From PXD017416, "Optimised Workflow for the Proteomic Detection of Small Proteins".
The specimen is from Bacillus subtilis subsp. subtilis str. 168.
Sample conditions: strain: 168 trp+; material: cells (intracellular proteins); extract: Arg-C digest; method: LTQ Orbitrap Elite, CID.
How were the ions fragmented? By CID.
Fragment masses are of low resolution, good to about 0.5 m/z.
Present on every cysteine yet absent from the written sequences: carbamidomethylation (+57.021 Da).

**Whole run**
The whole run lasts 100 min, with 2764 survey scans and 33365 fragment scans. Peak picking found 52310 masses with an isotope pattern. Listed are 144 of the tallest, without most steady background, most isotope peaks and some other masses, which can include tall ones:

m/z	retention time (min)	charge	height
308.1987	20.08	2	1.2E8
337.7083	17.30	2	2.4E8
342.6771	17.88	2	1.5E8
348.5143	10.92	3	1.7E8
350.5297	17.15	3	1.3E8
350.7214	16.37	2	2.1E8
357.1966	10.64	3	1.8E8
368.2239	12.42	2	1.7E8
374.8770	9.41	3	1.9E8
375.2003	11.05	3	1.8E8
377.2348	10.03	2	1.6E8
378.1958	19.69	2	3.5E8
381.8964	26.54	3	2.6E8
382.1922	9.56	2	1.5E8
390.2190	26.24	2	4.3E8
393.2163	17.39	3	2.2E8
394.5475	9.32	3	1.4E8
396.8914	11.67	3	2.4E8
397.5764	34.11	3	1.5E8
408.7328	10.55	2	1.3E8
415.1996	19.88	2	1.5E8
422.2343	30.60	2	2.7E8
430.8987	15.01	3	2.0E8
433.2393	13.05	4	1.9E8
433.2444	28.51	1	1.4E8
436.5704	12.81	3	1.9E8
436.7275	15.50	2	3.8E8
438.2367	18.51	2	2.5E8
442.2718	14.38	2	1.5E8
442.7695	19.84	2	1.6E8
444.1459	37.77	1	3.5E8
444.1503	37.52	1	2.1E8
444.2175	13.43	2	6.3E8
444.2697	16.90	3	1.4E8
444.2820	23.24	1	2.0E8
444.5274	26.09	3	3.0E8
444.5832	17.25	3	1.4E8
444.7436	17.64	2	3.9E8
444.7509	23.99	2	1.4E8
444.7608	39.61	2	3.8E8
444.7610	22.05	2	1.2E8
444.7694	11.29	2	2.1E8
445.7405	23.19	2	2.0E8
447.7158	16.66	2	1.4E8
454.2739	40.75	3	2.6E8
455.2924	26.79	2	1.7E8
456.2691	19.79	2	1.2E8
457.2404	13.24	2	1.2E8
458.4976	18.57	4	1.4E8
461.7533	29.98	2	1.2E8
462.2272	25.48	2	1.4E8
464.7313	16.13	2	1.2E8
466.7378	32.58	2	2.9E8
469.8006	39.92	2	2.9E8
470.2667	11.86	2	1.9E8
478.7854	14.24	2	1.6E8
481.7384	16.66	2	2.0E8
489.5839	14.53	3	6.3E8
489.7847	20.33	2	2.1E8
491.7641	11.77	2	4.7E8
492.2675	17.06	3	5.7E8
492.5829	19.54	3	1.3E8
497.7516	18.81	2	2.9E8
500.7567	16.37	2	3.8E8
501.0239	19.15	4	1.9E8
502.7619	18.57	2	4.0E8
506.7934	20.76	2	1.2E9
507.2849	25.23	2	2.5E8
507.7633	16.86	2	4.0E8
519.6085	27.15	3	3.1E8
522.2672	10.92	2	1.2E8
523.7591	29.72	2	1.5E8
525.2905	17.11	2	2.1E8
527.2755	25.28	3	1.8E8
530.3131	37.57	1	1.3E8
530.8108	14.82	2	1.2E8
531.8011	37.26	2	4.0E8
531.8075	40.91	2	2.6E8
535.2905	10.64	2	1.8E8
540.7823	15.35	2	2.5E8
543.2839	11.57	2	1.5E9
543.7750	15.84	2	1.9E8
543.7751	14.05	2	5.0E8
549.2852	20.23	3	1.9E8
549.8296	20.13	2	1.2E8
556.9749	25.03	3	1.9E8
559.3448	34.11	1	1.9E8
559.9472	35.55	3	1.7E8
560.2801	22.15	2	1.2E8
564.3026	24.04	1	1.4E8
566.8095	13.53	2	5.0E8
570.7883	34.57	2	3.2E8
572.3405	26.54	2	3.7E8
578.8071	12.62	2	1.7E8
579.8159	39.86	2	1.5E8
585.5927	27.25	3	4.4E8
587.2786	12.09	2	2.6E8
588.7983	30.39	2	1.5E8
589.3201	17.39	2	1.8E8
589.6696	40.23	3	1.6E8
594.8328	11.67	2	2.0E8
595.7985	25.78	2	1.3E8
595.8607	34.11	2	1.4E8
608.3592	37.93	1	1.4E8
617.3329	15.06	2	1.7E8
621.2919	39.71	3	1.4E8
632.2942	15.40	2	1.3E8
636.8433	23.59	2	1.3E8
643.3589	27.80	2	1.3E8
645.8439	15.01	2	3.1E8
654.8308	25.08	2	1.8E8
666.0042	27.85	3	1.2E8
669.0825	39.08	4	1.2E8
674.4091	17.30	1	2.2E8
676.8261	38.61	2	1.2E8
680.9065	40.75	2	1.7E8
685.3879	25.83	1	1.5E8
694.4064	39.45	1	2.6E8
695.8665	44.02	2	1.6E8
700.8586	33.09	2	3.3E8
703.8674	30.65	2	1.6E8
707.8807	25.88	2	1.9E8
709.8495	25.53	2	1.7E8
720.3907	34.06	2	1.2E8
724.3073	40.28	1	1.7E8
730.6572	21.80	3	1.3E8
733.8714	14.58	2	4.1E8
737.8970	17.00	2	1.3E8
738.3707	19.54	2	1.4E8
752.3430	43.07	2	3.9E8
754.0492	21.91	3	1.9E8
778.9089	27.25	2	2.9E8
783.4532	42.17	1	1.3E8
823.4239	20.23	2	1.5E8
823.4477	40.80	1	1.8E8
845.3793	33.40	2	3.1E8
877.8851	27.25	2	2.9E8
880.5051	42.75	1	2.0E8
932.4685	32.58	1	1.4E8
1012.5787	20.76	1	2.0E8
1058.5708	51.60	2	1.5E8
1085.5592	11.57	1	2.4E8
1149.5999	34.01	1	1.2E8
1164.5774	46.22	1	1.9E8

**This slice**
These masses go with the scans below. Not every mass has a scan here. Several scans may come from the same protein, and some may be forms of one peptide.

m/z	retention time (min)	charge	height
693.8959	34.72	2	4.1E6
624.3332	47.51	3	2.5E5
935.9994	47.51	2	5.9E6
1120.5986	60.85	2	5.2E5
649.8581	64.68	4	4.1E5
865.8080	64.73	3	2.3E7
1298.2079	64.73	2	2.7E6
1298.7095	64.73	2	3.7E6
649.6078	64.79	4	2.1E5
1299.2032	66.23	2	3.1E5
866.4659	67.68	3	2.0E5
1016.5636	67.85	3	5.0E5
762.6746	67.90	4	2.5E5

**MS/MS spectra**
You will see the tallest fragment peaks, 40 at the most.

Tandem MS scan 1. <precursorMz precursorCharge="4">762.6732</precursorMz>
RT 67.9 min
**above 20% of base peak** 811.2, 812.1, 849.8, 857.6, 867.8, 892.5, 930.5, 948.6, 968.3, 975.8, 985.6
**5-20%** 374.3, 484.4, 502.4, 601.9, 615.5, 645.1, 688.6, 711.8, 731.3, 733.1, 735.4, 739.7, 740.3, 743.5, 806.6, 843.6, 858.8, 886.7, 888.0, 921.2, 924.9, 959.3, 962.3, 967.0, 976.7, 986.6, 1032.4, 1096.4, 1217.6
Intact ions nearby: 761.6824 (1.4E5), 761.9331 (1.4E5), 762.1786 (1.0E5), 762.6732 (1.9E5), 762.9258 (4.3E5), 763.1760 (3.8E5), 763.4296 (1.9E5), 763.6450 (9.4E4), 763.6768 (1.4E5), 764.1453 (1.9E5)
Ions assigned: no ion series assigned
Likeliest peptide: no confident match

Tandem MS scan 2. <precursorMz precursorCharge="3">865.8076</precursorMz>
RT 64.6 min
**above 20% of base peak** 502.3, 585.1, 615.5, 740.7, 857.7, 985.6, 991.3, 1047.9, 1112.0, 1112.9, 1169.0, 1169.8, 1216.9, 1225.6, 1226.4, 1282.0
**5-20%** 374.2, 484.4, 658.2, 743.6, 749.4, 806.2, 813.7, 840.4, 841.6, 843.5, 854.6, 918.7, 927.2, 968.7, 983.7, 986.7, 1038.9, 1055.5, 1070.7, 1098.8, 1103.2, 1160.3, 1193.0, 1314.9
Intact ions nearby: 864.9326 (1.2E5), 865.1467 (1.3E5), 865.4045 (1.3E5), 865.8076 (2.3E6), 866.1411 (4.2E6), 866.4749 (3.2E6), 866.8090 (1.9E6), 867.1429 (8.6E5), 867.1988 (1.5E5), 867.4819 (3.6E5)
Ions assigned:
  1225.6 b22^2
  1112.0 b20^2
  1047.9 b19^2
  1169.0 b21^2
  991.3 b18^2
  985.6 y8
  857.7 y7
  1282.0 b12
  740.7 b14-H2O^2
  585.1 b11^2
  615.5 y5
  502.3 y4
  749.4 b14^2
  927.2 b17^2
  986.7 y8+i
  806.2 b15^2
  840.4 y7-NH3
  374.2 y3
  1314.9 y11
  658.2 y11^2
  743.6 y6
  1098.8 y9
  968.7 y8-NH3
Likeliest peptide: LVLSKEGAEQIISEIQNQLQNLK
How sure: 99%
Close rivals: n/a
Source protein: Transition state regulatory protein AbrB (abrB, P08874)

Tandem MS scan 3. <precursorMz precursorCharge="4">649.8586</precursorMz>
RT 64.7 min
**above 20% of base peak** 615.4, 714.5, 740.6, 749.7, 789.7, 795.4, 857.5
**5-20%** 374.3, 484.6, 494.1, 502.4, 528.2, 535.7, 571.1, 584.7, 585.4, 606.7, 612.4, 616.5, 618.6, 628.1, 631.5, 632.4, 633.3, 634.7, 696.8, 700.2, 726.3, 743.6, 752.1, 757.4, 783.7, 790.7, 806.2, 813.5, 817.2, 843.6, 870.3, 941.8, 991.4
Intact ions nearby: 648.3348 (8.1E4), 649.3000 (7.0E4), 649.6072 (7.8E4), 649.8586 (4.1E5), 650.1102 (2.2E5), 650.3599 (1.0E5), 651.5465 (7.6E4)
Ions assigned:
  795.4 y21^3
  615.4 y5
  857.5 y7
  749.7 b14^2
  740.6 b14-H2O^2
  714.5 y12^2
  502.4 y4
  632.4 b12-H2O^2
  991.4 b18^2
  870.3 b16^2
  584.7 b11^2
  616.5 y5+i
  806.2 b15^2
  374.3 y3
  743.6 y6
Likeliest peptide: LVLSKEGAEQIISEIQNQLQNLK picked at isotope +1
How sure: 70%
Close rivals: LVLSKEGAEQIISEIQ(deam)NQLQNLK (10%); LVLSKEGAEQ(deam)IISEIQNQLQNLK (10%); LVLSKEGAEQIISEIQN(deam)QLQNLK (5%)
Either deamidation, or the instrument picked a heavier isotope.
Source protein: Transition state regulatory protein AbrB (abrB, P08874)

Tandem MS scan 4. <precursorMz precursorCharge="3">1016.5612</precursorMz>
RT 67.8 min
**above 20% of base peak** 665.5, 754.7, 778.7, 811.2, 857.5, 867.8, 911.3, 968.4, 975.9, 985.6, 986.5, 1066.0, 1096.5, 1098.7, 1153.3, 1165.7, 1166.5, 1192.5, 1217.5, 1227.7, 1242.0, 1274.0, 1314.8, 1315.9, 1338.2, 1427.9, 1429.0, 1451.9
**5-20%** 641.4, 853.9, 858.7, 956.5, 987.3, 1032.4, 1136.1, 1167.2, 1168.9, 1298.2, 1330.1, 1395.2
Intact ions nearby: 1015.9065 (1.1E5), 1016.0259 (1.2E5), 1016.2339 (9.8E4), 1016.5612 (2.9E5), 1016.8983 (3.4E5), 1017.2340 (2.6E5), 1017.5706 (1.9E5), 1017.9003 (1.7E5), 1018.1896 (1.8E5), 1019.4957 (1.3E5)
Compared with scan 2, the neutral mass is about 452.26 Da heavier. The peaks in common include that scan's y7, y8, y9 and y11. Shifted by that mass, divided by the ion's charge: scan 2's b11^2 to 811.2 (b16^2 here), b14^2 to 975.9 (b19^2 here), b15^2 to 1032.4 (b20^2 here), b17^2 to 1153.3 (b22^2 here), b18^2 to 1217.5 (b23^2 here).
Ions assigned:
  1314.8 y11
  985.6 y8
  811.2 b16^2
  1274.0 b24^2
  867.8 b17^2
  857.5 y7
  1427.9 y12
  1098.7 y9
  1217.5 b23^2
  986.5 y8+i
  1338.2 b25^2
  1096.5 b21^2
  1192.5 y21^2
  911.3 b18^2
  1429.0 y12+i
  665.5 b7
  1153.3 b22^2
  975.9 b19^2
  1315.9 y11+i
  754.7 b15^2
  1227.7 y10
  1242.0 y22^2
  778.7 b8
  1395.2 b26^2
  1298.2 y23^2
  1032.4 b20^2
  858.7 y7+i
Likeliest peptide: (+26)-LAGGKLVLSKEGAEQIISEIQNQLQNLK
How sure: 60%
Close rivals: n/a
Source protein: Transition state regulatory protein AbrB (abrB, P08874), if the peptide is right

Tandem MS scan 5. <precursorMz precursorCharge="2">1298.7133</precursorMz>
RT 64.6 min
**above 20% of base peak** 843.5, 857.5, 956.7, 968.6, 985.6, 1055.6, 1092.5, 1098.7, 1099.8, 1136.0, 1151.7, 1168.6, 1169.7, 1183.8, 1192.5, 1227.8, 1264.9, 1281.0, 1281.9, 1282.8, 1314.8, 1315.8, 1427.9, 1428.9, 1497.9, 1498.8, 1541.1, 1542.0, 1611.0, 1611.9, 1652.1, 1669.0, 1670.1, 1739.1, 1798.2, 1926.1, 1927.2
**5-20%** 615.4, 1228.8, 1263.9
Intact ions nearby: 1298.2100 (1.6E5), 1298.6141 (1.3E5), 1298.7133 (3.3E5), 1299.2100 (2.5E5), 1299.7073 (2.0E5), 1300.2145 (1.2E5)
Ions assigned:
  1427.9 y12
  1281.9 b12
  1314.8 y11
  1428.9 y12+i
  1098.7 y9
  1926.1 y17
  1541.1 y13
  1315.8 y11+i
  1282.8 b12+i
  1192.5 y21^2
  1227.8 y10
  985.6 y8
  1927.2 y17+i
  1136.0 y20^2
  1611.0 b15
  1497.9 b14
  1798.2 y15
  1669.0 y14
  968.6 y8-NH3
  857.5 y7
  1611.9 b15+i
  1542.0 y13+i
  1739.1 b16
  1652.1 y14-NH3
  1099.8 y9+i
  1055.6 b10
  1092.5 y19^2
  1264.9 b12-NH3
  1670.1 y14+i
  1151.7 b11-NH3
  1498.8 b14+i
  1228.8 y10+i
  615.4 y5
  1263.9 b12-H2O
Likeliest peptide: LVLSKEGAEQIISEIQNQLQNLK picked at isotope +1
How sure: 98%
Close rivals: n/a
Source protein: Transition state regulatory protein AbrB (abrB, P08874)

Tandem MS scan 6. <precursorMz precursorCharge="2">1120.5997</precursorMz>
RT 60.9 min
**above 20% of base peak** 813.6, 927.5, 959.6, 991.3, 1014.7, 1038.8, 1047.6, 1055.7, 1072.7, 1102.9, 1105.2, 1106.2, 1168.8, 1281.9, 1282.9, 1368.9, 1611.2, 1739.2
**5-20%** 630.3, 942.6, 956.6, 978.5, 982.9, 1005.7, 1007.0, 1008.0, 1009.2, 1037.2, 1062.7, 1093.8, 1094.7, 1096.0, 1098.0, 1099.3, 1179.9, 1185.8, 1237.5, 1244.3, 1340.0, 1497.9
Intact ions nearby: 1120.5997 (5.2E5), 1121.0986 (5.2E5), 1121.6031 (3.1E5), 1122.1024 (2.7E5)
Against scan 2, the neutral mass is about 355.22 Da lighter. Shared peaks include that scan's b12, b18^2 and b19^2. Shifted by that mass: scan 2's y8 to 630.3 (y5 here), y11 to 959.6 (y8 here).
Ions assigned:
  1281.9 b12
  1168.8 b11
  959.6 y8
  1072.7 y9
  1047.6 b19^2
  991.3 b18^2
  1282.9 b12+i
  1014.7 y18^2
  1055.7 b10
  927.5 b9
  1739.2 b16
  1368.9 b13
  1497.9 b14
  942.6 y8-NH3
  630.3 y5
  1185.8 y10
  1005.7 y18-H2O^2
Likeliest peptide: LVLSKEGAEQIISEIQNQLQ
How sure: 99%
Close rivals: n/a
Source protein: Transition state regulatory protein AbrB (abrB, P08874)

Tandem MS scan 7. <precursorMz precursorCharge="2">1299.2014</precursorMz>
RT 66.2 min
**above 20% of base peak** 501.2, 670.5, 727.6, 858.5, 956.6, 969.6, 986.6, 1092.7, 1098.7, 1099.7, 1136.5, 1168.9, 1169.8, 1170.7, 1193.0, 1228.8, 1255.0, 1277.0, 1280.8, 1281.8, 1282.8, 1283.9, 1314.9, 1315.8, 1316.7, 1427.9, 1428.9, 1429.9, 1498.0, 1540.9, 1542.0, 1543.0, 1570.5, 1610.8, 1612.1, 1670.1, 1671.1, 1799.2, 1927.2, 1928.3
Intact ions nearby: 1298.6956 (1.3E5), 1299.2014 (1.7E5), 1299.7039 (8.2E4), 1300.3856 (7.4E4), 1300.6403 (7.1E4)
Ions assigned:
  1281.8 b12
  1428.9 y12
  1315.8 y11
  1193.0 y21^2
  1282.8 b12+i
  1542.0 y13
  1670.1 y14
  1136.5 y20^2
  1927.2 y17
  1928.3 y17+i
  1168.9 b11
  1429.9 y12+i
  1099.7 y9
  1671.1 y14+i
  986.6 y8
  1316.7 y11+i
  1799.2 y15
  1543.0 y13+i
  969.6 y8-NH3
  670.5 b6
  1228.8 y10
  1092.7 y19^2
  727.6 b7
  858.5 y7
  1498.0 b14
Likeliest peptide: LVLSKEGAEQIISEIQN(deam)QLQNLK picked at isotope +1
How sure: 85%
Close rivals: n/a
Source protein: Transition state regulatory protein AbrB (abrB, P08874)

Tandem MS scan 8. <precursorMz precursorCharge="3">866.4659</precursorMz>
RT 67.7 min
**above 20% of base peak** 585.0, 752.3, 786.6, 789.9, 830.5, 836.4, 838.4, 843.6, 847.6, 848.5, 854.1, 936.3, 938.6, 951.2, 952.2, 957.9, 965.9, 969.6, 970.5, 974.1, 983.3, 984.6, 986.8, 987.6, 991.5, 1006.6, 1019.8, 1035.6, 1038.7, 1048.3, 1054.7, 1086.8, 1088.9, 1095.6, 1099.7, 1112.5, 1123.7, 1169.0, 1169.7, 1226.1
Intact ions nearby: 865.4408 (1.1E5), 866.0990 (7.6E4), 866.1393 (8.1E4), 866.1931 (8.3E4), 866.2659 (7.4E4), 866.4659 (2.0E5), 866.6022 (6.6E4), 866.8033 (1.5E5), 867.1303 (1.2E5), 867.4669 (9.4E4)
Ions assigned:
  1112.5 b20^2
  1226.1 b22^2
  1048.3 b19^2
  987.6 y8
  585.0 b11^2
  836.4 y14^2
  991.5 b18^2
  936.3 y16^2
Likeliest peptide: LVLSKEGAEQIISEIQNQ(deam)LQ(deam)NLK
How sure: 10%
Close rivals: LVLSKEGAEQIISEIQ(deam)NQLQ(deam)NLK (10%); LVLSKEGAEQIISEIQN(deam)QLQ(deam)NLK (10%); LVLSKEGAEQ(deam)IISEIQNQLQ(deam)NLK (5%)
Same sequence; the site is what is uncertain.
Source protein: Transition state regulatory protein AbrB (abrB, P08874), if the peptide is right

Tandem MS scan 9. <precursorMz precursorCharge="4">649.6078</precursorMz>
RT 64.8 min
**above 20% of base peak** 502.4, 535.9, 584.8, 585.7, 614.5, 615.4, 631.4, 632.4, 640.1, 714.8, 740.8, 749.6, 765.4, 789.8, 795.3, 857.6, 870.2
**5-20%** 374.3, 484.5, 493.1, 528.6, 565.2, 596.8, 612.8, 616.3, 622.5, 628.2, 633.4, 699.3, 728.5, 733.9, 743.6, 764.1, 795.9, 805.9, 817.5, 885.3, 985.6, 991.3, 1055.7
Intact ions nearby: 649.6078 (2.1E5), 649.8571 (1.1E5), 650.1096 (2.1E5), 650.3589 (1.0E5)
The same neutral mass as scan 2, in a different charge state and at about the same time. Recurring here: scan 2's b15^2, b18^2, y3, y4, y5, y6, y7 and y8.
Ions assigned:
  795.3 y21^3
  632.4 b12-H2O^2
  615.4 y5
  749.6 b14^2
  502.4 y4
  584.8 b11^2
  870.2 b16^2
  714.8 y12^2
  614.5 y10^2
  857.6 y7
  991.3 b18^2
  374.3 y3
  805.9 b15^2
  985.6 y8
  743.6 y6
  616.3 y5+i
  1055.7 b10
  528.6 b10^2
Likeliest peptide: LVLSKEGAEQIISEIQNQLQNLK
How sure: 99%
Close rivals: n/a
Source protein: Transition state regulatory protein AbrB (abrB, P08874)

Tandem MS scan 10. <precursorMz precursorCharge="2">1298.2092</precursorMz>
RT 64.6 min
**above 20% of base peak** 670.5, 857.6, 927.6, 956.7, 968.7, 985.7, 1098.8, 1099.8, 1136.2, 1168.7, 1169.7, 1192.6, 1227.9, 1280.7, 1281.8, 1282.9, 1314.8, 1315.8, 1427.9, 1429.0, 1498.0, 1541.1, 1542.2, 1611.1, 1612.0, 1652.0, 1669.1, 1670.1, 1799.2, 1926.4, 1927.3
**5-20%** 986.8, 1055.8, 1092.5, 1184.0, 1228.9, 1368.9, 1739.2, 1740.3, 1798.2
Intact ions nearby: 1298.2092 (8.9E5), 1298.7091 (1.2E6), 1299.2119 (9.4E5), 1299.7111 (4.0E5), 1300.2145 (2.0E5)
The same neutral mass as scan 9, in a different charge state and at about the same time. The peaks in common include that scan's b10, y7 and y8.
Ions assigned:
  1281.8 b12
  1314.8 y11
  1427.9 y12
  1168.7 b11 or b21^2
  1098.8 y9
  1282.9 b12+i
  985.7 y8
  1429.0 y12+i
  1926.4 y17
  1315.8 y11+i
  1611.1 b15
  1927.3 y17+i
  1541.1 y13
  1192.6 y21^2
  1669.1 y14
  1612.0 b15+i
  857.6 y7
  968.7 y8-NH3
  1670.1 y14+i
  670.5 b6
  927.6 b9
  1498.0 b14
  1652.0 y14-NH3
  1542.2 y13+i
  1099.8 y9+i
  1227.9 y10
  1798.2 y15
  1055.8 b10
  986.8 y8+i
  1092.5 y19^2
  1740.3 b16+i
  1228.9 y10+i
  1739.2 b16
  1368.9 b13
Likeliest peptide: LVLSKEGAEQIISEIQNQLQNLK
How sure: 99%
Close rivals: n/a
Source protein: Transition state regulatory protein AbrB (abrB, P08874)

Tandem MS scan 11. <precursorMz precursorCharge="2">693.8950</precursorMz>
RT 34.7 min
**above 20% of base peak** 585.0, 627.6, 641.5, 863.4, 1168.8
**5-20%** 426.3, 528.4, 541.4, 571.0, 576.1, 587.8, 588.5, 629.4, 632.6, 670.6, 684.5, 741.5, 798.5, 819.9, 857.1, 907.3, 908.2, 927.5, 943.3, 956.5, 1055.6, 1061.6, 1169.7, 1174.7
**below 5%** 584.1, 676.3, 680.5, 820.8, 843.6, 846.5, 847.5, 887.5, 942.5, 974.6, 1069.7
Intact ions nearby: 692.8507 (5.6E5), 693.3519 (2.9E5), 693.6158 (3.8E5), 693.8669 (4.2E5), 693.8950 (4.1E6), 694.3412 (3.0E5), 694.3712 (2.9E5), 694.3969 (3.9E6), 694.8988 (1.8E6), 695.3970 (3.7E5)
Against scan 6, the neutral mass is about 853.41 Da lighter. The peaks in common include scan 6's b9, b10 and b11. Shifted by that mass, divided by the ion's charge: scan 6's y18^2 to 587.8 (y11^2 here).
Ions assigned:
  585.0 b11^2
  641.5 b12^2
  1168.8 b11
  1055.6 b10
  528.4 b10^2
  587.8 y11^2
  1061.6 y10
  1169.7 b11+i
  927.5 b9
  798.5 b8
  541.4 b5
  956.5 y9-H2O
  1174.7 y11
  670.6 b6
  846.5 y8
  974.6 y9
Likeliest peptide: LVLSKEGAEQIIS
How sure: 99%
Close rivals: n/a
Source protein: Transition state regulatory protein AbrB (abrB, P08874)

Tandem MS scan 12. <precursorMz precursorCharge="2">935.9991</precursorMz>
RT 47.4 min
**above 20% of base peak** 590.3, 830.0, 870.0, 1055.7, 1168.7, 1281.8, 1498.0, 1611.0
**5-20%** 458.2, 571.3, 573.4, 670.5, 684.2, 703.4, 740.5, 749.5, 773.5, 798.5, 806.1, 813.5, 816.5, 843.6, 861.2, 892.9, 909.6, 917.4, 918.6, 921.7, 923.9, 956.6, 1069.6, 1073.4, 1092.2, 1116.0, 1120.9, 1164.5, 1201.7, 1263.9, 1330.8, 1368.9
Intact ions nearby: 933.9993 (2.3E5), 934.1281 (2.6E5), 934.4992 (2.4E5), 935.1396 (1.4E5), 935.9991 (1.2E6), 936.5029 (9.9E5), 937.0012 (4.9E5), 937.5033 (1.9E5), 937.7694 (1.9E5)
Against scan 6, the neutral mass is about 369.20 Da lighter. Shared peaks include scan 6's b10, b11, b12, b13 and b14. Shifted by that mass, divided by the ion's charge: scan 6's y8 to 590.3 (y5 here), y9 to 703.4 (y6 here), y10 to 816.5 (y7 here), y18^2 to 830.0 (y15^2 here).
Ions assigned:
  1281.8 b12
  1168.7 b11
  1611.0 b15
  870.0 b16^2
  1055.7 b10
  590.3 y5
  1498.0 b14
  830.0 y15^2
  703.4 y6
  798.5 b8 or y7-H2O
  806.1 b15^2
  816.5 y7
  1368.9 b13
  749.5 b14^2
  670.5 b6
  1330.8 y12
  1201.7 y11
  773.5 y14^2
  1263.9 b12-H2O
  573.4 y5-NH3
  909.6 b9-H2O
Likeliest peptide: LVLSKEGAEQIISEIQN
How sure: 99%
Close rivals: n/a
Source protein: Transition state regulatory protein AbrB (abrB, P08874)

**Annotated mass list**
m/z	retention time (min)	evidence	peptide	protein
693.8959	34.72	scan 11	LVLSKEGAEQIIS	abrB
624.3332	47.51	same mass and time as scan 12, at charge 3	LVLSKEGAEQIISEIQN	abrB
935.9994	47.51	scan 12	LVLSKEGAEQIISEIQN	abrB
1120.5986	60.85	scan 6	LVLSKEGAEQIISEIQNQLQ	abrB
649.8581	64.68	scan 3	LVLSKEGAEQIISEIQNQLQNLK picked at isotope +1 (uncertain)	abrB
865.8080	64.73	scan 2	LVLSKEGAEQIISEIQNQLQNLK	abrB
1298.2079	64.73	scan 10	LVLSKEGAEQIISEIQNQLQNLK	abrB
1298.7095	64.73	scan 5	LVLSKEGAEQIISEIQNQLQNLK picked at isotope +1	abrB
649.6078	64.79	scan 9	LVLSKEGAEQIISEIQNQLQNLK	abrB
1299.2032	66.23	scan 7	LVLSKEGAEQIISEIQN(deam)QLQNLK picked at isotope +1	abrB
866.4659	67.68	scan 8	LVLSKEGAEQIISEIQNQ(deam)LQ(deam)NLK (only a guess)	abrB, if the peptide is right
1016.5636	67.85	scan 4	(+26)-LAGGKLVLSKEGAEQIISEIQNQLQNLK (uncertain)	abrB, if the peptide is right
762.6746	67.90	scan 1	no label	-

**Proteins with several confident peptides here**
- Scans 2, 3, 5, 6, 7, 9, 10, 11 and 12: 4 peptides of Transition state regulatory protein AbrB (abrB, P08874). These scans cover residues 74-96 of its 96 residues. Scans 4 and 8 may belong here too.